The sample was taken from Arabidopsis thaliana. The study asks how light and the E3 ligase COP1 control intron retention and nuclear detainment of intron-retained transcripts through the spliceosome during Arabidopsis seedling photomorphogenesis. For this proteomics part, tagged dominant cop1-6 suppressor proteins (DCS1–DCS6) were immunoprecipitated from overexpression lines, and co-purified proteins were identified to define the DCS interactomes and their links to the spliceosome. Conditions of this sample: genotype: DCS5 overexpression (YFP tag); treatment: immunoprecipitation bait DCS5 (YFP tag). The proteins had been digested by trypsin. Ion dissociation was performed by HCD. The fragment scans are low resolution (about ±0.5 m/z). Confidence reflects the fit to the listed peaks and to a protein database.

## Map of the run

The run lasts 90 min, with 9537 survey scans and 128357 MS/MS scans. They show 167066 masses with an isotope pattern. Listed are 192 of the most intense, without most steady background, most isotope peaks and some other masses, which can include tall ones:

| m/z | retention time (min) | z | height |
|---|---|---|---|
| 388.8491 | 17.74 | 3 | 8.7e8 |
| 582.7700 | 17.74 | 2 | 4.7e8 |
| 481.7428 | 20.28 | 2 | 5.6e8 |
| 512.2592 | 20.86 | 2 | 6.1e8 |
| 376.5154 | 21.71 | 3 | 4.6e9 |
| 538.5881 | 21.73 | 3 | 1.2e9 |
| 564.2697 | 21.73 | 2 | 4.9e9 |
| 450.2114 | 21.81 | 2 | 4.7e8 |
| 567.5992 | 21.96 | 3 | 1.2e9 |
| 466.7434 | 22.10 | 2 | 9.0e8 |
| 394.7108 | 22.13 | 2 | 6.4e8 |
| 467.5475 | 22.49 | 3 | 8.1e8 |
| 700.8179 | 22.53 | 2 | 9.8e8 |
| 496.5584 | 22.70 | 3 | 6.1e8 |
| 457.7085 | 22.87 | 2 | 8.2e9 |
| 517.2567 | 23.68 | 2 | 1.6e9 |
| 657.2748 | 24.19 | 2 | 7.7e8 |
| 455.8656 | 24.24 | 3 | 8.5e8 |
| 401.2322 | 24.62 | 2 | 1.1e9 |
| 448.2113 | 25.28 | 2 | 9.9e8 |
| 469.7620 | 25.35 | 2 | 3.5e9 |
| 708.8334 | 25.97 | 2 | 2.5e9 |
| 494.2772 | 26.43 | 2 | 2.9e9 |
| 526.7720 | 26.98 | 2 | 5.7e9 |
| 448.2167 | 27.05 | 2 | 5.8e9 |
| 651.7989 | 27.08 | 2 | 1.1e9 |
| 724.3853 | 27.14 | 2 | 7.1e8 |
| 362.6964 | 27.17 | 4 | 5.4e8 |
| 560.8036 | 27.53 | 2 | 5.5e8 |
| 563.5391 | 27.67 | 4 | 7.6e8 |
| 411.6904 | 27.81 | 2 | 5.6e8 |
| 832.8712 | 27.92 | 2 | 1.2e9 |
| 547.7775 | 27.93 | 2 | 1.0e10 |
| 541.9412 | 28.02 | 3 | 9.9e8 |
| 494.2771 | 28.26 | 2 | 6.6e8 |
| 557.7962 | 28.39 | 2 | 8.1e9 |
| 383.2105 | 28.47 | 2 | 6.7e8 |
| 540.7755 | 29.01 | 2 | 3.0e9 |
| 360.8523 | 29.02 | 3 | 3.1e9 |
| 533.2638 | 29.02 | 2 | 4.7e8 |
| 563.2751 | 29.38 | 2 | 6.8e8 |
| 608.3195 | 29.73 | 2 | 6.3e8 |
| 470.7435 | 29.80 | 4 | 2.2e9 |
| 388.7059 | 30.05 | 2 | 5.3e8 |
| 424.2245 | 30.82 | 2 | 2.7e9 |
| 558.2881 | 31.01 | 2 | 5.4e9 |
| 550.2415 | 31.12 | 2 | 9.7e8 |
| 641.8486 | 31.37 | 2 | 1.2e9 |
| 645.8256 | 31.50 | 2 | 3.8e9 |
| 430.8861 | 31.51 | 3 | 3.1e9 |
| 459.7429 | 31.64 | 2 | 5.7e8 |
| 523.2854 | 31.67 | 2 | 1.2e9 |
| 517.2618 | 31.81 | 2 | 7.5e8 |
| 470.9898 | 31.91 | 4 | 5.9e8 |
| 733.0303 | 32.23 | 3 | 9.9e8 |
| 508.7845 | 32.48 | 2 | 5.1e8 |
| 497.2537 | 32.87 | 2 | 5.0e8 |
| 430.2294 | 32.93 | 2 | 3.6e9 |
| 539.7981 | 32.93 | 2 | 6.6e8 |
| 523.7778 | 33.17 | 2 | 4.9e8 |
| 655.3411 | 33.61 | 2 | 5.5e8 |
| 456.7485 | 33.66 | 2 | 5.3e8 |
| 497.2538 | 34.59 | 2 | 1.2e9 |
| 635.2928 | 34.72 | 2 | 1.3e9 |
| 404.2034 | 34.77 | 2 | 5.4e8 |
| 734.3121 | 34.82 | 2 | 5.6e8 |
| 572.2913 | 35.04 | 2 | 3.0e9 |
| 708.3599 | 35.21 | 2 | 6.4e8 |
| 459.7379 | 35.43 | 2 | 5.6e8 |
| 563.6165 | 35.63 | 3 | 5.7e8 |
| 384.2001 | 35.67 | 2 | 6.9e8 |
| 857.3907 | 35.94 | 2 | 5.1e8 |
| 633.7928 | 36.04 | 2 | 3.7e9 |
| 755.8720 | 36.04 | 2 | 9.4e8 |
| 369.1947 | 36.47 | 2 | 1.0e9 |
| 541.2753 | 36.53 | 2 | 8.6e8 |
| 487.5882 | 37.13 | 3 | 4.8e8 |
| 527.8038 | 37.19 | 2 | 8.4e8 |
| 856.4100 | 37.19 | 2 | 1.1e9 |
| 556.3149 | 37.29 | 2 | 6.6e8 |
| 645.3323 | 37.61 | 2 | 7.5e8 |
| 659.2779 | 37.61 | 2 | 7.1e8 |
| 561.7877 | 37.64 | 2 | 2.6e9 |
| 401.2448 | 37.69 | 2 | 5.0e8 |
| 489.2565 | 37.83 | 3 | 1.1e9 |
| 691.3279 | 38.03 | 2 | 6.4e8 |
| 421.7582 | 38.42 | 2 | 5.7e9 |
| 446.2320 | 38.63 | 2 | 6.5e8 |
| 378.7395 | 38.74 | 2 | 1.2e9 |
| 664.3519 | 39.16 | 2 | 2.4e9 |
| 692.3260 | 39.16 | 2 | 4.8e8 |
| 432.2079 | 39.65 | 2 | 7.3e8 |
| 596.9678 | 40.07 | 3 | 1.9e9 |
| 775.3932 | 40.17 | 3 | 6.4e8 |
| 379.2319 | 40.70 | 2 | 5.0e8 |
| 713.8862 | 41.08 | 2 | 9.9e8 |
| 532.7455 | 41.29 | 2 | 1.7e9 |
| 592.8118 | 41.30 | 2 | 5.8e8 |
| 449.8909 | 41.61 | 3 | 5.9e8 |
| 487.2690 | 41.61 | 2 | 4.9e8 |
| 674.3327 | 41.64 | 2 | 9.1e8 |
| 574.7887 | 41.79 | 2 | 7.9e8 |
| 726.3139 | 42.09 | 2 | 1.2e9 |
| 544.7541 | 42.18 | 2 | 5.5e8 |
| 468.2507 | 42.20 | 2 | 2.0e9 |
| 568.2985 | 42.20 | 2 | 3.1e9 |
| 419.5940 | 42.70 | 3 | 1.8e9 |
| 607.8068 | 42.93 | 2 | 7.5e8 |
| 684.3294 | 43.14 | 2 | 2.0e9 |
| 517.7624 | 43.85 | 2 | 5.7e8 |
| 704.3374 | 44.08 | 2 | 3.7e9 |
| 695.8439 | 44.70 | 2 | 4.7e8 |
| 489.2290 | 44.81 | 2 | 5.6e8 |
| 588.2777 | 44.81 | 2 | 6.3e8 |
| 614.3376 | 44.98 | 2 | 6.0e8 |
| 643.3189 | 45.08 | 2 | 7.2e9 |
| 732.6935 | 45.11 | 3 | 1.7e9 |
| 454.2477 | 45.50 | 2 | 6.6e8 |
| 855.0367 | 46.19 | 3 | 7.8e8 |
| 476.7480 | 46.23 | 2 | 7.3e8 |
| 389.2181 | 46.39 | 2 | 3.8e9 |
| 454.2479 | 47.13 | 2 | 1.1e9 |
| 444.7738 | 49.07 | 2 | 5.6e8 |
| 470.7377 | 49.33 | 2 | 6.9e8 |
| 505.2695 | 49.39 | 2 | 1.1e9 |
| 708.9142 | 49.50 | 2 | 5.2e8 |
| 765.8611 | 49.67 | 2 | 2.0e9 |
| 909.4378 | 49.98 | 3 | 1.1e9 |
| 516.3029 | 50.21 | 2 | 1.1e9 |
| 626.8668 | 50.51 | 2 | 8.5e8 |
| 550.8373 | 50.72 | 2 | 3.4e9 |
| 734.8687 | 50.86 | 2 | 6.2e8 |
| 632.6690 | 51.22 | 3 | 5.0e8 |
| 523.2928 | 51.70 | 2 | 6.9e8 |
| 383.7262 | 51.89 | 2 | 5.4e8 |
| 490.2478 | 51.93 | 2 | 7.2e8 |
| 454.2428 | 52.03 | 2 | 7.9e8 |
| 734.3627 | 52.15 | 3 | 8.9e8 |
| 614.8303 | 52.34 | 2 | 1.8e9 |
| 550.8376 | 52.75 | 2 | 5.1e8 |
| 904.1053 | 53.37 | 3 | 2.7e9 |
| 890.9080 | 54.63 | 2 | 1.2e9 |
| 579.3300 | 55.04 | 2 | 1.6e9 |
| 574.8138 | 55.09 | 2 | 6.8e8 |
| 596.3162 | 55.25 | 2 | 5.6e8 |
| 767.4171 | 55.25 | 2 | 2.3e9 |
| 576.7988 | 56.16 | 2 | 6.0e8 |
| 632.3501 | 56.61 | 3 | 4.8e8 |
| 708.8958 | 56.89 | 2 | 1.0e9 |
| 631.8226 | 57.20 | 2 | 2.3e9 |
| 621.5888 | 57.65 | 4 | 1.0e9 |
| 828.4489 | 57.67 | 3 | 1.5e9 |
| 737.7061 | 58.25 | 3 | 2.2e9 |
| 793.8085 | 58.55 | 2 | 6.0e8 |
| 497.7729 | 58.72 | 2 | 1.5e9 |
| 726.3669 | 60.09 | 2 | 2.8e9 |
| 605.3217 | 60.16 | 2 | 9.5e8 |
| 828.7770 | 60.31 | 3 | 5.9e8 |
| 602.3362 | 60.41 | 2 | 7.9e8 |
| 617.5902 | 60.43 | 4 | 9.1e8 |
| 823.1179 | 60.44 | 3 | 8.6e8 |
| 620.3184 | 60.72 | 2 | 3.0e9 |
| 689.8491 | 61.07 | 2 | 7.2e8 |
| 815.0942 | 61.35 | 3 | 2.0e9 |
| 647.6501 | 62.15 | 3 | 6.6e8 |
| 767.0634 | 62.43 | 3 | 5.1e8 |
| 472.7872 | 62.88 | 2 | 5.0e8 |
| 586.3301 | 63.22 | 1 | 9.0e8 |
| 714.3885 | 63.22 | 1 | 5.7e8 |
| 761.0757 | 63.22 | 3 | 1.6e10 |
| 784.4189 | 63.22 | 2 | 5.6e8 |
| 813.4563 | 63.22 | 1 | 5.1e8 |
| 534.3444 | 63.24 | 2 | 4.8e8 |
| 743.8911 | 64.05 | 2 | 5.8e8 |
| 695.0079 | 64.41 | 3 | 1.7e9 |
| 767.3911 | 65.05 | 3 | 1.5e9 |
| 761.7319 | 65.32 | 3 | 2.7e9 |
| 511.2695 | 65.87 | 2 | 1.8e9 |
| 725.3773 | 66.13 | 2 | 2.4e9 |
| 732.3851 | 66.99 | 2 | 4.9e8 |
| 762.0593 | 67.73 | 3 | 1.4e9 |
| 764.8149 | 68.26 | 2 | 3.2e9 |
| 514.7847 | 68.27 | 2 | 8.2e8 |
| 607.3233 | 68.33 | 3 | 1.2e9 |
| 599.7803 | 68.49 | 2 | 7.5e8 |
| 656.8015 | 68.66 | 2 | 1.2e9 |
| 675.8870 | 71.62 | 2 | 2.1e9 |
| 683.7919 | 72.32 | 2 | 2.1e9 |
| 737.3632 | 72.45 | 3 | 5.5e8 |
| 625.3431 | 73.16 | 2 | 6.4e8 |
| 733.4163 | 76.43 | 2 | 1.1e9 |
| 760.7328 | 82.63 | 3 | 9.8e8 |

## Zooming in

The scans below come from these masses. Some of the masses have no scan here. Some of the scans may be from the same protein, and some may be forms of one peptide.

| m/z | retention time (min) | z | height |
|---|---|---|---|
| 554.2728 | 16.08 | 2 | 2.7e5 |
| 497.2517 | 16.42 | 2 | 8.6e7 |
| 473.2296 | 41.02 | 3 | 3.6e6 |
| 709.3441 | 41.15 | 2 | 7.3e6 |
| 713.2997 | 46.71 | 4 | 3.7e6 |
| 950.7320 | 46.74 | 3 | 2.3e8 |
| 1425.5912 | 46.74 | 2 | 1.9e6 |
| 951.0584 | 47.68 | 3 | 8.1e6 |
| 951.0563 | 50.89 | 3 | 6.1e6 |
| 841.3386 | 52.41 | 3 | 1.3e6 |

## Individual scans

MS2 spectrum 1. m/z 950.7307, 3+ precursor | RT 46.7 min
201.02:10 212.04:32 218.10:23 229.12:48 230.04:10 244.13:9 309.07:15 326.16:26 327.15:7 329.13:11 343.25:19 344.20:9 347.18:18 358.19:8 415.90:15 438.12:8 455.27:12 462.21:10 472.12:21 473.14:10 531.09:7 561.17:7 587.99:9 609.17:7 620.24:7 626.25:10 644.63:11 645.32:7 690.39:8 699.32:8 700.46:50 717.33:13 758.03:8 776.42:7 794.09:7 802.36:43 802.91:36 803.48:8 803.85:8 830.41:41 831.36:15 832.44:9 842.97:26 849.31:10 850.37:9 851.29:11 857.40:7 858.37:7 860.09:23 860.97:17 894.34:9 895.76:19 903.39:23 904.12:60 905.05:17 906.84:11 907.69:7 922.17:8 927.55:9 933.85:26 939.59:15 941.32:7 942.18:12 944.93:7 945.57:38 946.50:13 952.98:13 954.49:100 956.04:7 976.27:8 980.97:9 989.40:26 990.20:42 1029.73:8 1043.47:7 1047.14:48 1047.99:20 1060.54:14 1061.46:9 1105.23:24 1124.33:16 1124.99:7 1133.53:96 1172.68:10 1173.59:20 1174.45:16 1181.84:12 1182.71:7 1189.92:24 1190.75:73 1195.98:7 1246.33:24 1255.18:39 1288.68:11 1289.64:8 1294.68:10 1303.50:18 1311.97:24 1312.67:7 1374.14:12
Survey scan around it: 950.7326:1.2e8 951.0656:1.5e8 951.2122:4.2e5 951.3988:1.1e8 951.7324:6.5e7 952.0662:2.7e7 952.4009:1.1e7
Rank 1: NNNENGDDATSDGEEDLDDLRVDEAK - confident, 99%
From: Pre-mRNA-splicing factor SLU7-B (SMP2, O23174)
Interpreted peaks: 201.02 -> a2 or y2-NH3; 212.04 -> b2-NH3; 218.10 -> y2; 229.12 -> b2; 326.16 -> b3-NH3; 329.13 -> y3-H2O; 343.25 -> b3; 347.18 -> y3; 415.90 -> y7(2+); 462.21 -> y4; 472.12 -> b4; 531.09 -> y9(2+); 561.17 -> y5; 626.25 -> b6-NH3; 699.32 -> y6-H2O; 717.33 -> y6; 802.36 -> y14(2+); 830.41 -> y7; 831.36 -> y7 13C; 860.09 -> y15(2+); 895.76 -> b17(2+); 903.39 -> y16(2+); 945.57 -> y8; 946.50 -> y8 13C; 989.40 -> y18(2+); 1043.47 -> y9-NH3; 1047.14 -> y19(2+); 1060.54 -> y9; 1061.46 -> y9 13C; 1173.59 -> y10; 1174.45 -> y10 13C; 1189.92 -> y22(2+); 1288.68 -> y11; 1289.64 -> y11 13C; 1311.97 -> y24(2+)

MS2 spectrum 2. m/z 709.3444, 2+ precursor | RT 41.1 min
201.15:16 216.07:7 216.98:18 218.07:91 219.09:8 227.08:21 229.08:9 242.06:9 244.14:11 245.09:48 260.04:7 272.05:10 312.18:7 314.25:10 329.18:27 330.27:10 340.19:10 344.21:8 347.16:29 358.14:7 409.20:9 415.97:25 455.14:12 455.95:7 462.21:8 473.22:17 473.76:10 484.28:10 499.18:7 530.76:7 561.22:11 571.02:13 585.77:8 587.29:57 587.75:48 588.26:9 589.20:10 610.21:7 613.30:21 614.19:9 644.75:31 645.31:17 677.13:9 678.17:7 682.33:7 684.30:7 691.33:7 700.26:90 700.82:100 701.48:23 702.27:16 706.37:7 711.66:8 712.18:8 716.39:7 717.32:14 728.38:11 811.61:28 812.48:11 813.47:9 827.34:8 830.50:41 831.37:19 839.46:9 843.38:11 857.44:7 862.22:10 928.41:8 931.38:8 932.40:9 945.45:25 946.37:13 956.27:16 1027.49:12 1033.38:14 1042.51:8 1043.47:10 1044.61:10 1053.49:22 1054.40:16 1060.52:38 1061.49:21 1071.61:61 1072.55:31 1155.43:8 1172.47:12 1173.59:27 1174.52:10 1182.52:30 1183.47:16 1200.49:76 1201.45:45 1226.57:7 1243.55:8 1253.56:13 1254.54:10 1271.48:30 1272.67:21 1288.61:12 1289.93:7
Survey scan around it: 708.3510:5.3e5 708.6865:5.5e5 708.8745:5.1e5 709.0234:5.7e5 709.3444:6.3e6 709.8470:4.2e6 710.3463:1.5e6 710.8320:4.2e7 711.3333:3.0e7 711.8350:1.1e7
Against scan 1, this peptide measures about 1432.50 Da lighter. Recurring here: scan 1's y5, y6, y7, y8, y9, y9(2+), y10 and y11.
Rank 1: EDLDDLRVDEAK - confident, 99%
From: Pre-mRNA-splicing factor SLU7-B (SMP2, O23174)
Interpreted peaks: 216.98 -> a2; 218.07 -> y2; 227.08 -> b2-H2O; 245.09 -> b2; 329.18 -> y3-H2O; 340.19 -> b3-H2O; 347.16 -> y3; 358.14 -> b3; 455.14 -> b4-H2O; 462.21 -> y4; 473.22 -> b4 or y8(2+); 530.76 -> y9(2+); 561.22 -> y5; 587.29 -> y10(2+); 644.75 -> y11(2+); 700.26 -> parent-H2O(2+); 717.32 -> y6; 830.50 -> y7; 831.37 -> y7 13C; 839.46 -> b7-H2O; 857.44 -> b7; 928.41 -> y8-NH3 or a8; 945.45 -> y8; 946.37 -> y8 13C; 1042.51 -> y9-H2O; 1043.47 -> y9-NH3 or a9; 1053.49 -> b9-H2O; 1060.52 -> y9; 1061.49 -> y9 13C; 1071.61 -> b9; 1072.55 -> b9 13C; 1155.43 -> y10-H2O; 1172.47 -> a10; 1173.59 -> y10; 1174.52 -> y10 13C; 1182.52 -> b10-H2O; 1200.49 -> b10; 1201.45 -> b10 13C; 1243.55 -> a11; 1253.56 -> b11-H2O; 1271.48 -> b11; 1272.67 -> b11 13C; 1288.61 -> y11

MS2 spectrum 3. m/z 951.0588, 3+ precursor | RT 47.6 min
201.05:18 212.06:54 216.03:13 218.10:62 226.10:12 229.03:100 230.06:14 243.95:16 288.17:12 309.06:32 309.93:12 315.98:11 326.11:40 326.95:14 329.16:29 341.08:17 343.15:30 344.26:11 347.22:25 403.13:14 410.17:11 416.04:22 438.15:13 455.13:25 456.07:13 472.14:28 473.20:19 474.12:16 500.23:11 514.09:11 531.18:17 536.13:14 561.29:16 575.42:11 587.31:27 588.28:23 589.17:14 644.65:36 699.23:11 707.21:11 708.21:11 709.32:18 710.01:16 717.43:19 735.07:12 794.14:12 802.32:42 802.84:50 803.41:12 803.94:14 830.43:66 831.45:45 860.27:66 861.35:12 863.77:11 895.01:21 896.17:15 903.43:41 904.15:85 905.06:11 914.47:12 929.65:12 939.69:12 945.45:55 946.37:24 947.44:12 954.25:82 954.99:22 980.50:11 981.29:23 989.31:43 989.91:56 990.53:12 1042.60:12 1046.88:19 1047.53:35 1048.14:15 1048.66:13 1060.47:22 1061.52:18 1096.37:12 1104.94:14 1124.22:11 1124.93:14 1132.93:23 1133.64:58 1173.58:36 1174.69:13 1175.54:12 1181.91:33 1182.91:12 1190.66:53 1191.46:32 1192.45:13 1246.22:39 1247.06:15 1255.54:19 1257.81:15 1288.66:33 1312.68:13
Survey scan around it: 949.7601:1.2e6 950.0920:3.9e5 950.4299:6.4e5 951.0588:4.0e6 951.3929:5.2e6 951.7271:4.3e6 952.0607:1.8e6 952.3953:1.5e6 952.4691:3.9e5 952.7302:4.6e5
Rank 1: no peptide assigned

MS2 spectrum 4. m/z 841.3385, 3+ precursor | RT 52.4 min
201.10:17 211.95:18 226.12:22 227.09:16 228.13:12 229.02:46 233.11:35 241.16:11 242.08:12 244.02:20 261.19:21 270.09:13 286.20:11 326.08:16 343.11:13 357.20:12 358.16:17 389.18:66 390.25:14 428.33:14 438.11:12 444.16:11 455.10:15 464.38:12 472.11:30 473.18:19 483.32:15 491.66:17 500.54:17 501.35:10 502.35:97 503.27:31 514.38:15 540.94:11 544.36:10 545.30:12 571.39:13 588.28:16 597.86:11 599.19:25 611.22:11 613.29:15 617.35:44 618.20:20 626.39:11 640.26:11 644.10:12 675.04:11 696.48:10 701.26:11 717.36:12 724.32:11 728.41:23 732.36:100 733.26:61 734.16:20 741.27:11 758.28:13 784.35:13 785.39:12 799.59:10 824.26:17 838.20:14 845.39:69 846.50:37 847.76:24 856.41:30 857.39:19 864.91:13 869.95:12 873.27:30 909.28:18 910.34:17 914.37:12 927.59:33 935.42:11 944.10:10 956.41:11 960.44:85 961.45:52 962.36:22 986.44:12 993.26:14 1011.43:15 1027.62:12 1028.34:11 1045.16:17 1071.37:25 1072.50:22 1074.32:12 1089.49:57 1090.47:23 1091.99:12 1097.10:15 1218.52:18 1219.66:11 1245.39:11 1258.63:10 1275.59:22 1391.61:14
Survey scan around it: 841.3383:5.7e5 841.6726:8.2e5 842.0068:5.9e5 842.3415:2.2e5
Relative to scan 1, the neutral mass is about 328.18 Da lighter. Shared peaks include that scan's b2, b3 and b4. Moved by the same mass: scan 1's y5 to 233.11 (y2 here), y6 to 389.18 (y3 here), y7 to 502.35 (y4 here), y8 to 617.35 (y5 here), y9 to 732.36 (y6 here).
Rank 1: NNNENGDDATSDGEEDLDDLRVD - confident, 99%
From: Pre-mRNA-splicing factor SLU7-B (SMP2, O23174)
Interpreted peaks: 201.10 -> a2; 229.02 -> b2; 233.11 -> y2; 326.08 -> b3-NH3; 343.11 -> b3; 389.18 -> y3; 390.25 -> y3 13C; 444.16 -> a4; 455.10 -> b4-NH3; 472.11 -> b4; 502.35 -> y4; 503.27 -> y4 13C; 617.35 -> y5; 618.20 -> y5 13C; 717.36 -> b14(2+); 732.36 -> y6; 733.26 -> y6 13C; 741.27 -> b7-NH3; 758.28 -> b7; 845.39 -> y7; 846.50 -> y7 13C; 873.27 -> b8; 960.44 -> y8; 961.45 -> y8 13C; 1028.34 -> b10-NH3; 1089.49 -> y9; 1218.52 -> y10; 1219.66 -> y10 13C; 1275.59 -> y11

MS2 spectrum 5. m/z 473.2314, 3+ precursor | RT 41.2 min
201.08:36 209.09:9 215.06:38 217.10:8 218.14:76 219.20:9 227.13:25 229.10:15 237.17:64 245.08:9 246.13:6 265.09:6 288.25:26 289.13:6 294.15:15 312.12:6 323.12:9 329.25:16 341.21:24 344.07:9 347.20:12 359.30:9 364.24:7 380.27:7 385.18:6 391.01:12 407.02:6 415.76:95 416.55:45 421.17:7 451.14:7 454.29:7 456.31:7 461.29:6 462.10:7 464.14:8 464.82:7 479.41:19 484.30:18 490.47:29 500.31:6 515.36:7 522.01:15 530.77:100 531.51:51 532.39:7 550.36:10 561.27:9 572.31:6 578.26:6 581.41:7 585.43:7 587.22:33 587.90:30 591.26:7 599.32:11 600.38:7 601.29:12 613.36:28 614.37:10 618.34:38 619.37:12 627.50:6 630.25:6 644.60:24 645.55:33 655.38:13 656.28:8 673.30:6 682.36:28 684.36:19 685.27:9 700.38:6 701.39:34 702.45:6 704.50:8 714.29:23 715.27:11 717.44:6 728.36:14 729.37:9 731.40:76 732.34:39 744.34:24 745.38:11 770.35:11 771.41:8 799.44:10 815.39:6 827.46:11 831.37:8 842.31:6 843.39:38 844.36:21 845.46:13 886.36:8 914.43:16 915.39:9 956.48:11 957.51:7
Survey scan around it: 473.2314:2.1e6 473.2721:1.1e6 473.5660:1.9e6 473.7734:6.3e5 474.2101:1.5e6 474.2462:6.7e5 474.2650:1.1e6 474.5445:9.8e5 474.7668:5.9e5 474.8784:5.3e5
Same neutral mass as scan 2, in a different charge state and at about the same time. Shared peaks include scan 2's b2, y2, y3, y4, y5, y6, y9(2+) and y10(2+).
Rank 1: EDLDDLRVDEAK - confident, 99%
From: Pre-mRNA-splicing factor SLU7-B (SMP2, O23174)
Interpreted peaks: 217.10 -> a2; 218.14 -> y2; 227.13 -> b2-H2O; 245.08 -> b2; 347.20 -> y3; 359.30 -> y6(2+); 415.76 -> y7(2+); 462.10 -> y4; 530.77 -> y9(2+); 561.27 -> y5; 587.22 -> y10(2+); 701.39 -> b6; 702.45 -> b6 13C; 717.44 -> y6; 956.48 -> b8; 957.51 -> b8 13C

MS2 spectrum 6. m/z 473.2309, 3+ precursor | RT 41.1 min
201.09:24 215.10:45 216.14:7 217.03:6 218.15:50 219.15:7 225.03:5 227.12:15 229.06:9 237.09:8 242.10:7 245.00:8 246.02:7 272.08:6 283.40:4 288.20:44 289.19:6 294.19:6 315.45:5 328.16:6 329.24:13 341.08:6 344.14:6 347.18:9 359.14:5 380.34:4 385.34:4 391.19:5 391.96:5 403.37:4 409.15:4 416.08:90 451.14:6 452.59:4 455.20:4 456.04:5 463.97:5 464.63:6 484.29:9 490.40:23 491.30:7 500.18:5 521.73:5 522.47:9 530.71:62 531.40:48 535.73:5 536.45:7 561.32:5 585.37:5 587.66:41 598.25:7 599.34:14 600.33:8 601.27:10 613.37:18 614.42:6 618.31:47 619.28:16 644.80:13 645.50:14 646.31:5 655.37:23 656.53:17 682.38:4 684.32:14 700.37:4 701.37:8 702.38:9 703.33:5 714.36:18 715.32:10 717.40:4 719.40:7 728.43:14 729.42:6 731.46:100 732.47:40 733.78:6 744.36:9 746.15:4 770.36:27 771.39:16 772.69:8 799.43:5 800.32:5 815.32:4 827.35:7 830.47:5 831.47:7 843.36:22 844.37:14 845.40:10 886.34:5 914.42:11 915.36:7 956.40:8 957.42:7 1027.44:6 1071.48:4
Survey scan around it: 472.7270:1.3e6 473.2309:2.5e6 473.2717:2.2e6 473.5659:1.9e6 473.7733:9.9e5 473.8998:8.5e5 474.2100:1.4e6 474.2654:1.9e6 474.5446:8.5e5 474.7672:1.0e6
Same precursor as scan 5 and at about the same time. Shared peaks include scan 5's b8, y2, y3, y5, y6, y7(2+), y9(2+) and y10(2+).
Rank 1: EDLDDLRVDEAK - confident, 99%
From: Pre-mRNA-splicing factor SLU7-B (SMP2, O23174)
Interpreted peaks: 201.09 -> y2-NH3; 218.15 -> y2; 227.12 -> b2-H2O; 245.00 -> b2; 329.24 -> y3-H2O; 347.18 -> y3; 416.08 -> y7(2+); 455.20 -> b4-H2O; 530.71 -> y9(2+); 561.32 -> y5; 587.66 -> y10(2+); 644.80 -> y11(2+); 701.37 -> b6; 717.40 -> y6; 830.47 -> y7; 956.40 -> b8; 1071.48 -> b9

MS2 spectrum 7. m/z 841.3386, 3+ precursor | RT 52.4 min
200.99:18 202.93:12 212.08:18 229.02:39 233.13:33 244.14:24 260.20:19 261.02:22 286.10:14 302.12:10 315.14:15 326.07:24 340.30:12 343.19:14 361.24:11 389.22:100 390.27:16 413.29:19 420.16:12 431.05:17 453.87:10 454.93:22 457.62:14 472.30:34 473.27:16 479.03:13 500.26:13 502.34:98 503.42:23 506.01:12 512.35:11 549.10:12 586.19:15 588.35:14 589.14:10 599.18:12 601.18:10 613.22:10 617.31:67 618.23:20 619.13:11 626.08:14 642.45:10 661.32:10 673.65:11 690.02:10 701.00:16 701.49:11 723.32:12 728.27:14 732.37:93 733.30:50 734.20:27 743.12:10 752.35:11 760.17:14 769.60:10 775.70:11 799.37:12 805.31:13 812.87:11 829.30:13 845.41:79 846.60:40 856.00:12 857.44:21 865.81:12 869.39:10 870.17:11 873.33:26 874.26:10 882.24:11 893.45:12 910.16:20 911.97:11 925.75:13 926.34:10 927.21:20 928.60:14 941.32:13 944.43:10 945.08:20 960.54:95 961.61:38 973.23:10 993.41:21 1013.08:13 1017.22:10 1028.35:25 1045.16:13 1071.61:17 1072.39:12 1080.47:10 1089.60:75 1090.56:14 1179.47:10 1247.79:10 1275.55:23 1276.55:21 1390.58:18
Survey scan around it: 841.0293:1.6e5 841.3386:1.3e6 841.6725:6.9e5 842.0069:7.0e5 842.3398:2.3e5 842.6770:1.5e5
The same precursor as scan 4 and at about the same time. Recurring here: scan 4's y3, y4, y5, y6, y7, y8, y9 and y11.
Rank 1: NNNENGDDATSDGEEDLDDLRVD - confident, 99%
From: Pre-mRNA-splicing factor SLU7-B (SMP2, O23174)
Interpreted peaks: 212.08 -> b2-NH3; 229.02 -> b2; 233.13 -> y2; 315.14 -> a3; 343.19 -> b3; 389.22 -> y3; 390.27 -> y3 13C; 472.30 -> b4; 502.34 -> y4; 503.42 -> y4 13C; 586.19 -> b5; 617.31 -> y5; 618.23 -> y5 13C; 732.37 -> y6; 733.30 -> y6 13C; 845.41 -> y7; 846.60 -> y7 13C; 873.33 -> b8; 874.26 -> b8 13C; 926.34 -> b9-H2O; 944.43 -> b9 or b18-H2O(2+); 960.54 -> y8; 961.61 -> y8 13C; 1028.35 -> b10-NH3; 1089.60 -> y9; 1275.55 -> y11; 1276.55 -> y11 13C; 1390.58 -> y12

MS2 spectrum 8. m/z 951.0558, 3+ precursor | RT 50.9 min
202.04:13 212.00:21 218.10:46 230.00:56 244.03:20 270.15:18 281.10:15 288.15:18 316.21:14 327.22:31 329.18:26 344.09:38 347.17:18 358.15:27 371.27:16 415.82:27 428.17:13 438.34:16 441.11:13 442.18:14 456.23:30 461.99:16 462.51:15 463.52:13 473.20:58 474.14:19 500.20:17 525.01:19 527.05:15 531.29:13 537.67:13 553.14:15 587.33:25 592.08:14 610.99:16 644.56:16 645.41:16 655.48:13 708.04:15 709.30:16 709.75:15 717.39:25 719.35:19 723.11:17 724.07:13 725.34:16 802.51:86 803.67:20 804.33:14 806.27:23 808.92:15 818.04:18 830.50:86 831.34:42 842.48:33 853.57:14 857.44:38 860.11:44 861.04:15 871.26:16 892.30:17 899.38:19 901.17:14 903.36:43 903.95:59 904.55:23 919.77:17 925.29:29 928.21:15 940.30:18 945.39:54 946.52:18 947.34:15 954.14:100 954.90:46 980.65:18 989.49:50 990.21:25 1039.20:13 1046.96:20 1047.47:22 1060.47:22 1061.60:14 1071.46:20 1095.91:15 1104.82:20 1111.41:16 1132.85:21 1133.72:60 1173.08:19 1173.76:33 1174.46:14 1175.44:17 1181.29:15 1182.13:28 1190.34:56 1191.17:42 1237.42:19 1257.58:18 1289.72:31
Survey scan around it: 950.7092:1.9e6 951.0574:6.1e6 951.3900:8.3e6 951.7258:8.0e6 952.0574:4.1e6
Compared with scan 1, this peptide measures about 0.98 Da heavier. Shared peaks include scan 1's y9, y10, y14(2+), y15(2+), y16(2+), y18(2+), y19(2+) and y22(2+).
Rank 1: N[+0.9840]NNENGDDATSDGEEDLDDLRVDEAK - likely, 65%; else NN[+0.9840]NENGDDATSDGEEDLDDLRVDEAK - unlikely, 30%
The peaks do not settle the modification site.
From: Pre-mRNA-splicing factor SLU7-B (SMP2, O23174)
Interpreted peaks under the best match: 202.04 -> a2; 212.00 -> b2-H2O; 218.10 -> y2; 230.00 -> b2; 316.21 -> a3; 329.18 -> y3-H2O; 344.09 -> b3; 347.17 -> y3; 473.20 -> b4; 474.14 -> b4 13C; 587.33 -> b5 or y10(2+); 717.39 -> y6; 802.51 -> y14(2+); 830.50 -> y7; 831.34 -> y7 13C; 860.11 -> y15(2+); 903.36 -> y16(2+); 954.14 -> y17(2+) or b18(2+); 989.49 -> y18(2+); 1046.96 -> y19(2+); 1060.47 -> y9; 1061.60 -> y9 13C; 1104.82 -> y20(2+); 1173.76 -> y10; 1190.34 -> y22(2+)

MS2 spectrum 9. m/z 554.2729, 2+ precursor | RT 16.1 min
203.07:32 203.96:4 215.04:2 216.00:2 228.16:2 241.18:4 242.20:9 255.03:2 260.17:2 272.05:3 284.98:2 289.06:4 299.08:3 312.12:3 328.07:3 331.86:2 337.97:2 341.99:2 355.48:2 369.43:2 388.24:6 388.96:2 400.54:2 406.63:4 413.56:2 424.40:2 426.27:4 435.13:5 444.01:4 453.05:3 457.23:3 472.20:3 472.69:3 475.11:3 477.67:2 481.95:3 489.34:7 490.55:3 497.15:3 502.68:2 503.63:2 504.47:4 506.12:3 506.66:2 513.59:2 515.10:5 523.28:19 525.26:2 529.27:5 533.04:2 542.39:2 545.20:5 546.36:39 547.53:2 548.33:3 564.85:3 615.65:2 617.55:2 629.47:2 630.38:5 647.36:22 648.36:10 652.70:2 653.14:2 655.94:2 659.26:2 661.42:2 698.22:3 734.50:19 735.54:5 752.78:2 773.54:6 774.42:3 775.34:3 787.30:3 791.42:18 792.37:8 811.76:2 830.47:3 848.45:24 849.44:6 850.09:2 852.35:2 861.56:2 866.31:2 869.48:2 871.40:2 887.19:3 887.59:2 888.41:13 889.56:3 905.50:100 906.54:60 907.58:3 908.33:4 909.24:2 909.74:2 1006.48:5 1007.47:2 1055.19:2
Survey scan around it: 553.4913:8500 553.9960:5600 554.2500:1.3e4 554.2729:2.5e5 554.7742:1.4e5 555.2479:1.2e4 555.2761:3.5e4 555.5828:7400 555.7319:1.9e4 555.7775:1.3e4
Rank 1: TTGGGSTGTVRN - confident, 99%
From: Pre-mRNA-splicing factor SLU7-B (SMP2, O23174) (or a close relative)
Interpreted peaks: 203.07 -> b2; 242.20 -> b3-H2O; 260.17 -> b3; 299.08 -> b4-H2O; 388.24 -> y3; 489.34 -> y4; 529.27 -> y5-NH3; 546.36 -> y5; 547.53 -> y5 13C; 630.38 -> y6-NH3; 647.36 -> y6; 648.36 -> y6 13C; 734.50 -> y7; 735.54 -> y7 13C; 791.42 -> y8; 792.37 -> y8 13C; 830.47 -> y9-H2O; 848.45 -> y9; 849.44 -> y9 13C; 888.41 -> y10-NH3; 889.56 -> y10-NH3 13C; 905.50 -> y10; 906.54 -> y10 13C; 1006.48 -> y11; 1007.47 -> y11 13C

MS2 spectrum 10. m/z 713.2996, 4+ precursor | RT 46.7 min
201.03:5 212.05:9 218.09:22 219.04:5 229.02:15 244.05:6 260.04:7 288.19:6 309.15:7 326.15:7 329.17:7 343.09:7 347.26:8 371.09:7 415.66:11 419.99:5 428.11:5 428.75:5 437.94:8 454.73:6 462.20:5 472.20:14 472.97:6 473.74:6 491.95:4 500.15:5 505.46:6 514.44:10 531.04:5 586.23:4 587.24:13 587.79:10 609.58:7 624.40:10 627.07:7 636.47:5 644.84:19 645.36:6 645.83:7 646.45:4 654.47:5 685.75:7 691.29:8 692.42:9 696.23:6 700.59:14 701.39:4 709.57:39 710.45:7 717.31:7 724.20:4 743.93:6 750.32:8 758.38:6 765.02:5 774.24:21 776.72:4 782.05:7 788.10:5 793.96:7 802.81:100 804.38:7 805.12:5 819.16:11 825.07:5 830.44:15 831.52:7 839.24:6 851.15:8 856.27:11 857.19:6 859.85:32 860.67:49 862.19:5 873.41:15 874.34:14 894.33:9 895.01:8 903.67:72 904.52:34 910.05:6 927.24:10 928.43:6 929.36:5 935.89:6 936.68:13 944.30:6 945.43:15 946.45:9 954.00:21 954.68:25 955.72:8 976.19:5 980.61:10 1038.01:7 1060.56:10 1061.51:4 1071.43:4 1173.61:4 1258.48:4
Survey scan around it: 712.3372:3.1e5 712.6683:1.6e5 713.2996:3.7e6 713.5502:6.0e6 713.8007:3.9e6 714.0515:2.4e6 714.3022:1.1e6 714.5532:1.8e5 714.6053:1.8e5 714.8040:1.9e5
The same neutral mass as scan 1, at another charge and at about the same time. Recurring here: scan 1's y7, y7(2+), y8, y9, y10, y14(2+), y15(2+) and y16(2+).
Rank 1: NNNENGDDATSDGEEDLDDLRVDEAK - confident, 99%
From: Pre-mRNA-splicing factor SLU7-B (SMP2, O23174)
Interpreted peaks: 212.05 -> b2-NH3; 218.09 -> y2; 229.02 -> b2; 329.17 -> y3-H2O; 343.09 -> b3; 347.26 -> y3; 415.66 -> y7(2+); 462.20 -> y4; 472.20 -> b4; 586.23 -> b5; 587.24 -> y10(2+); 624.40 -> b12(2+); 644.84 -> y11(2+); 709.57 -> y12(2+); 758.38 -> b7; 774.24 -> y13(2+); 802.81 -> y14(2+); 830.44 -> y7; 831.52 -> y7 13C; 839.24 -> b16(2+); 856.27 -> b8-NH3; 857.19 -> b8-NH3 13C; 859.85 -> y15(2+); 894.33 -> y16-H2O(2+); 903.67 -> y16(2+); 927.24 -> b9-NH3; 944.30 -> b9; 945.43 -> y8; 946.45 -> y8 13C; 954.00 -> y17(2+); 980.61 -> y18-H2O(2+); 1060.56 -> y9; 1061.51 -> y9 13C; 1173.61 -> y10

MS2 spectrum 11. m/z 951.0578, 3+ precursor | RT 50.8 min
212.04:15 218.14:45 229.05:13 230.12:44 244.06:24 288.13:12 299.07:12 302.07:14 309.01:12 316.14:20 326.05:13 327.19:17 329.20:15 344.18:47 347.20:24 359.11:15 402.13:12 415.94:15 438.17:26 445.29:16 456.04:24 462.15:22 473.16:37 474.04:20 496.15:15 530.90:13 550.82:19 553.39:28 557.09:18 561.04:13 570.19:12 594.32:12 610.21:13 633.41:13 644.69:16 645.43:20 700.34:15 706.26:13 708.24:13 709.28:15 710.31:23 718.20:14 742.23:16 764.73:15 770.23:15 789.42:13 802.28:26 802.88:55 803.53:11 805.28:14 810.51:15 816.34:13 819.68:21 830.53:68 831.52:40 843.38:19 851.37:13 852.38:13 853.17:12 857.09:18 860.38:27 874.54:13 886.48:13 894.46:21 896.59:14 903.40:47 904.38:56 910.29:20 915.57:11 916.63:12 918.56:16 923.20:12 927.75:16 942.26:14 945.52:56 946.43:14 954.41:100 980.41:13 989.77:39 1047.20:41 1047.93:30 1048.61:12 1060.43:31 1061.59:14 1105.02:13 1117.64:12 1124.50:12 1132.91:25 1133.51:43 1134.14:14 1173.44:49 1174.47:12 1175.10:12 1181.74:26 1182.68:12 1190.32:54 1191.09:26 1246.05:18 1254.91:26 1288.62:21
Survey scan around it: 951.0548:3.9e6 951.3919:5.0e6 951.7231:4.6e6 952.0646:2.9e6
Rank 1: NNN[+0.9840]ENGDDATSDGEEDLDDLRVDEAK - unlikely, 35%; else NN[+0.9840]NENGDDATSDGEEDLDDLRVDEAK - unlikely, 30%; else N[+0.9840]NNENGDDATSDGEEDLDDLRVDEAK - unlikely, 30%
The peaks do not settle the modification site.
From: Pre-mRNA-splicing factor SLU7-B (SMP2, O23174)
Interpreted peaks under the best match: 212.04 -> b2-NH3; 218.14 -> y2; 229.05 -> b2; 316.14 -> a3; 329.20 -> y3-H2O; 344.18 -> b3; 347.20 -> y3; 415.94 -> y7(2+); 462.15 -> y4; 473.16 -> b4; 530.90 -> y9(2+); 570.19 -> b5-NH3; 700.34 -> y6-NH3; 742.23 -> b7-NH3; 830.53 -> y7; 831.52 -> y7 13C; 860.38 -> y15(2+); 896.59 -> b17(2+); 903.40 -> y16(2+); 945.52 -> y8; 946.43 -> y8 13C; 989.77 -> y18(2+); 1047.20 -> y19(2+); 1060.43 -> y9; 1061.59 -> y9 13C; 1132.91 -> y21(2+); 1173.44 -> y10; 1174.47 -> y10 13C; 1190.32 -> y22(2+); 1288.62 -> y11

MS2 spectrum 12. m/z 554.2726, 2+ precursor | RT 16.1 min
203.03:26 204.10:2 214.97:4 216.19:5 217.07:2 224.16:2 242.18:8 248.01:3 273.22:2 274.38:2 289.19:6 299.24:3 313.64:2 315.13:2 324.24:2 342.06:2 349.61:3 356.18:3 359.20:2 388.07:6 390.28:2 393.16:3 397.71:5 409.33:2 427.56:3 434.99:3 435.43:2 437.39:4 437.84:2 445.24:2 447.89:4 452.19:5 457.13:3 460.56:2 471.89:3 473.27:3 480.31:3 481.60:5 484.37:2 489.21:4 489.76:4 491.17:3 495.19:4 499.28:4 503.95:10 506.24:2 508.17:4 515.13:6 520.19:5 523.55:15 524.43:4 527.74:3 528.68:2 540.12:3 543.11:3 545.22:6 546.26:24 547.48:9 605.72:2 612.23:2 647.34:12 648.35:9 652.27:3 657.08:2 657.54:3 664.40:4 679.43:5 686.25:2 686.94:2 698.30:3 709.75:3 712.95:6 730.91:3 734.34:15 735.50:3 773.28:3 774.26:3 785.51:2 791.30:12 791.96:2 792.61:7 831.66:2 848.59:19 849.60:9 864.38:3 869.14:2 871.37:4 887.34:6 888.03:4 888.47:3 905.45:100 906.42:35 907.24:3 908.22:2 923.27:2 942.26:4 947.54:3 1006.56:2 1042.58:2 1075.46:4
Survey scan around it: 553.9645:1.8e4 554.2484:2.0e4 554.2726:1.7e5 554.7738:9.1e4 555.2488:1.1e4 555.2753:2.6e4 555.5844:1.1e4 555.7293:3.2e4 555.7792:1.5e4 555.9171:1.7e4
Same precursor as scan 9 and at about the same time. The peaks in common include scan 9's b2, y4, y5, y6, y7, y8, y9 and y10.
Rank 1: TTGGGSTGTVRN - confident, 99%
From: Pre-mRNA-splicing factor SLU7-B (SMP2, O23174) (or a close relative)
Interpreted peaks: 203.03 -> b2; 242.18 -> b3-H2O; 356.18 -> b5-H2O; 489.21 -> y4; 503.95 -> y11(2+); 546.26 -> y5; 647.34 -> y6; 734.34 -> y7; 735.50 -> y7 13C; 791.30 -> y8; 848.59 -> y9; 849.60 -> y9 13C; 905.45 -> y10; 906.42 -> y10 13C

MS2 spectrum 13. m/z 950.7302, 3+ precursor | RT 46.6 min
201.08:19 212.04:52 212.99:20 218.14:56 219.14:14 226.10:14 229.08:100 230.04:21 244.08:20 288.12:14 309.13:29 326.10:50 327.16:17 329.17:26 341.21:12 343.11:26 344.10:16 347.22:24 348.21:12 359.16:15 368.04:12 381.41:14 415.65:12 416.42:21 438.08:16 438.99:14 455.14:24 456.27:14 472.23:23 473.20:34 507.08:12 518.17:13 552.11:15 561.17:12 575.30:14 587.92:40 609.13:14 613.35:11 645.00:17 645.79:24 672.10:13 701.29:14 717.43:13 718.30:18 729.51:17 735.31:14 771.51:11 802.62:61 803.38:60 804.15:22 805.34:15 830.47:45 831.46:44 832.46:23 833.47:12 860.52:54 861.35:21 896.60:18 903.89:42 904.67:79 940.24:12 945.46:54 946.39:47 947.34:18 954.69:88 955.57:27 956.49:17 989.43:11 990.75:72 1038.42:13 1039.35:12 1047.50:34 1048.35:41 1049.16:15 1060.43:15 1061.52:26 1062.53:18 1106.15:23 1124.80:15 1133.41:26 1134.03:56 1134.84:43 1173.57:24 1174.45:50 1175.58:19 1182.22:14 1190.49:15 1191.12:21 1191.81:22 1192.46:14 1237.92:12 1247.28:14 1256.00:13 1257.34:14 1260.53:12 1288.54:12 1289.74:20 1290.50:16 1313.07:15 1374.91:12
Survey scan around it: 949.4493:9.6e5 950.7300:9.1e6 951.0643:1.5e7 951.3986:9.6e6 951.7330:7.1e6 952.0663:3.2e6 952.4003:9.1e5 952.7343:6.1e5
Same neutral mass as scan 10, in a different charge state and at about the same time. Recurring here: scan 10's y3, y7, y8, y9, y10, y11(2+), y14(2+) and y16(2+).
Rank 1: NNNENGDDATSDGEEDLDDLRVDEAK - confident, 99%
From: Pre-mRNA-splicing factor SLU7-B (SMP2, O23174)
Interpreted peaks: 201.08 -> a2 or y2-NH3; 212.04 -> b2-NH3; 218.14 -> y2; 229.08 -> b2; 326.10 -> b3-NH3; 329.17 -> y3-H2O; 343.11 -> b3; 347.22 -> y3; 359.16 -> y6(2+); 455.14 -> b4-NH3; 472.23 -> b4; 561.17 -> y5; 645.00 -> y11(2+); 717.43 -> y6 or b14(2+); 802.62 -> y14(2+); 830.47 -> y7; 903.89 -> y16(2+); 945.46 -> y8; 989.43 -> y18(2+); 1060.43 -> y9; 1173.57 -> y10; 1190.49 -> y22(2+); 1288.54 -> y11

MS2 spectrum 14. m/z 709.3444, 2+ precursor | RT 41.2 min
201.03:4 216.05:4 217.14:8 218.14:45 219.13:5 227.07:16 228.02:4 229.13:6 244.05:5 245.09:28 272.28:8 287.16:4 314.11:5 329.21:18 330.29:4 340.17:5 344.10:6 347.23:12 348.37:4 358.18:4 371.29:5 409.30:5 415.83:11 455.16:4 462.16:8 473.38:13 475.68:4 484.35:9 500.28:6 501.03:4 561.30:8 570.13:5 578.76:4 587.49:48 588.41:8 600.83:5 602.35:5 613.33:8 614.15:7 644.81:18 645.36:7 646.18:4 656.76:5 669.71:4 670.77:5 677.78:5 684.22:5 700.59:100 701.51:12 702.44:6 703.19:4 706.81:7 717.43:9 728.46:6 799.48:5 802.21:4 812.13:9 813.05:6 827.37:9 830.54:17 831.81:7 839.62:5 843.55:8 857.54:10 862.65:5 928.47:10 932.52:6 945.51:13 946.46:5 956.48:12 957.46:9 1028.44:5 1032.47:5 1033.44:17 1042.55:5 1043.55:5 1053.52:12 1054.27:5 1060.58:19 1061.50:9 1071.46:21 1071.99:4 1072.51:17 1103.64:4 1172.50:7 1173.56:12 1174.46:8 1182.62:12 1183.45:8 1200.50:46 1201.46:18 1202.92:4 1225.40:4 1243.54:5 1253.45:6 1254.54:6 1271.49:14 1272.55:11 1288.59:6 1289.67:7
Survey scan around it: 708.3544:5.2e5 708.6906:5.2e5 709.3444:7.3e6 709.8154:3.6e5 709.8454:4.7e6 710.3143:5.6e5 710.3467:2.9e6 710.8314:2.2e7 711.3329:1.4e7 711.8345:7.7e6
The same precursor as scan 2 and at about the same time. Recurring here: that scan's y6, y7, y8, y9, y10, y10(2+), y11 and y11(2+).
Rank 1: EDLDDLRVDEAK - confident, 99%
From: Pre-mRNA-splicing factor SLU7-B (SMP2, O23174)
Interpreted peaks: 217.14 -> a2; 218.14 -> y2; 227.07 -> b2-H2O; 245.09 -> b2; 329.21 -> y3-H2O; 340.17 -> b3-H2O; 347.23 -> y3; 358.18 -> b3; 415.83 -> y7(2+); 455.16 -> b4-H2O; 462.16 -> y4; 473.38 -> y8(2+) or b4; 561.30 -> y5; 570.13 -> b5-H2O; 587.49 -> y10(2+); 644.81 -> y11(2+); 700.59 -> parent-H2O(2+); 717.43 -> y6; 830.54 -> y7; 857.54 -> b7; 928.47 -> y8-NH3 or a8; 945.51 -> y8; 946.46 -> y8 13C; 956.48 -> b8; 957.46 -> b8 13C; 1042.55 -> y9-H2O; 1053.52 -> b9-H2O; 1060.58 -> y9; 1061.50 -> y9 13C; 1071.46 -> b9; 1173.56 -> y10; 1174.46 -> y10 13C; 1182.62 -> b10-H2O; 1200.50 -> b10; 1201.46 -> b10 13C; 1271.49 -> b11; 1272.55 -> b11 13C; 1288.59 -> y11

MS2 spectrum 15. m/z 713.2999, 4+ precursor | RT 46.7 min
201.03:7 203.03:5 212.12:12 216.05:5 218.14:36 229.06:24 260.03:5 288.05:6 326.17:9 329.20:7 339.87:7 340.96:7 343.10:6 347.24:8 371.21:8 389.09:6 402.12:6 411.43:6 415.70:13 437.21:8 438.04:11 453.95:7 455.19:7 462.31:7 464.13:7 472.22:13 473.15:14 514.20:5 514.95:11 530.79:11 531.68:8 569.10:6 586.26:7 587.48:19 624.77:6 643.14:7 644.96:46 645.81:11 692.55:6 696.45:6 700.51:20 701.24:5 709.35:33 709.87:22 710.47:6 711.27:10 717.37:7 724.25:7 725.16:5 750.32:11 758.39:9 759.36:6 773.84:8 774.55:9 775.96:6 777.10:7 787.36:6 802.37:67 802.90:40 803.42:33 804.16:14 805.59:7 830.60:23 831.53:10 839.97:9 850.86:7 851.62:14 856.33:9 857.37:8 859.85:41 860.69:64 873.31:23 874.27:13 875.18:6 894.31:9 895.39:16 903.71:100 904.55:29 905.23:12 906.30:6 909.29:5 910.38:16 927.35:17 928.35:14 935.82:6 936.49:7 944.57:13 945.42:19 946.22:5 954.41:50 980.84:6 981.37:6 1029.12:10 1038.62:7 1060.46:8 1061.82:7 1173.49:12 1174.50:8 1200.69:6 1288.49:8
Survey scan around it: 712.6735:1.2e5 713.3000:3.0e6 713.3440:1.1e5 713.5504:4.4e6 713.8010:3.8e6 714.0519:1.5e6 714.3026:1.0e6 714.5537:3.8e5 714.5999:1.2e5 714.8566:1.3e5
The same neutral mass as scan 1, at another charge and at about the same time. The peaks in common include that scan's y7(2+), y8, y9, y9(2+), y10, y14(2+), y15(2+) and y16(2+).
Rank 1: NNNENGDDATSDGEEDLDDLRVDEAK - confident, 99%
From: Pre-mRNA-splicing factor SLU7-B (SMP2, O23174)
Interpreted peaks: 212.12 -> b2-NH3; 218.14 -> y2; 229.06 -> b2; 326.17 -> b3-NH3; 329.20 -> y3-H2O; 343.10 -> b3; 347.24 -> y3; 415.70 -> y7(2+); 455.19 -> b4-NH3; 462.31 -> y4; 472.22 -> b4; 530.79 -> y9(2+); 586.26 -> b5; 587.48 -> y10(2+); 643.14 -> b6; 644.96 -> y11(2+); 717.37 -> y6; 758.39 -> b7; 773.84 -> y13(2+); 802.37 -> y14(2+); 830.60 -> y7 or b16-H2O(2+); 856.33 -> b8-NH3; 859.85 -> y15(2+); 873.31 -> b8; 874.27 -> b8 13C; 903.71 -> y16(2+); 927.35 -> b9-NH3; 945.42 -> y8; 946.22 -> y8 13C; 954.41 -> y17(2+); 1060.46 -> y9; 1173.49 -> y10; 1174.50 -> y10 13C

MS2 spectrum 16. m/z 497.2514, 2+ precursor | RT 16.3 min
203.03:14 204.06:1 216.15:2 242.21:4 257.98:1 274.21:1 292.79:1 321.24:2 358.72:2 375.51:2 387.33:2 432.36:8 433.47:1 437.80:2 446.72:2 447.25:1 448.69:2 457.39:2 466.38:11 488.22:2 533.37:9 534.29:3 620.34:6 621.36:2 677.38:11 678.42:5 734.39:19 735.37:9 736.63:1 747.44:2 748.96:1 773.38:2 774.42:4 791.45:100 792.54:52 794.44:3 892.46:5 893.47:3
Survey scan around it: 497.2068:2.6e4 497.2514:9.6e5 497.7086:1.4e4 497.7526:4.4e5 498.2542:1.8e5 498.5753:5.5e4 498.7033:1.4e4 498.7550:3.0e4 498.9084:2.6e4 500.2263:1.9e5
Against scan 12, this peptide measures about 114.04 Da lighter. Recurring here: scan 12's b2. Moved by the same mass: that scan's y5 to 432.36 (y4 here), y6 to 533.37 (y5 here), y7 to 620.34 (y6 here), y8 to 677.38 (y7 here), y9 to 734.39 (y8 here).
Rank 1: TTGGGSTGTVR - confident, 99%
From: Pre-mRNA-splicing factor SLU7-B (SMP2, O23174) (or a close relative)
Interpreted peaks: 203.03 -> b2; 242.21 -> b3-H2O; 274.21 -> y2; 358.72 -> y8-H2O(2+); 387.33 -> y9-H2O(2+); 432.36 -> y4; 433.47 -> y4 13C; 437.80 -> y10-H2O(2+); 446.72 -> y10(2+); 533.37 -> y5; 620.34 -> y6; 621.36 -> y6 13C; 677.38 -> y7; 678.42 -> y7 13C; 734.39 -> y8; 735.37 -> y8 13C; 773.38 -> y9-H2O; 774.42 -> y9-NH3; 791.45 -> y9; 792.54 -> y9 13C; 892.46 -> y10; 893.47 -> y10 13C

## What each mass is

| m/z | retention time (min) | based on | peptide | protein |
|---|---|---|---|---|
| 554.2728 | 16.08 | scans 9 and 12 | TTGGGSTGTVRN | SMP2 (or a close relative) |
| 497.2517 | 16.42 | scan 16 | TTGGGSTGTVR | SMP2 (or a close relative) |
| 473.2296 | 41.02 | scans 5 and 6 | EDLDDLRVDEAK | SMP2 |
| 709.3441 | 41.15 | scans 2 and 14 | EDLDDLRVDEAK | SMP2 |
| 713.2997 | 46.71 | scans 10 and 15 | NNNENGDDATSDGEEDLDDLRVDEAK | SMP2 |
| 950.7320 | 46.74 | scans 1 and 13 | NNNENGDDATSDGEEDLDDLRVDEAK | SMP2 |
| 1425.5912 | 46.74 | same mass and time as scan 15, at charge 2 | NNNENGDDATSDGEEDLDDLRVDEAK | SMP2 |
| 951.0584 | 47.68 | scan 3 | not assigned | - |
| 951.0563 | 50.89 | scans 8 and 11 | N[+0.9840]NNENGDDATSDGEEDLDDLRVDEAK (site uncertain) | SMP2 |
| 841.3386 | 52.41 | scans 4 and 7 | NNNENGDDATSDGEEDLDDLRVD | SMP2 |

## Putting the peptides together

- Scans 1, 2, 4, 5, 6, 7, 8, 9, 10, 11, 12, 13, 14, 15 and 16: 5 peptides of Pre-mRNA-splicing factor SLU7-B (SMP2, O23174). These scans cover residues 183-208 and 226-237 of its 536 residues. 2 of the peptides could also come from a close relative.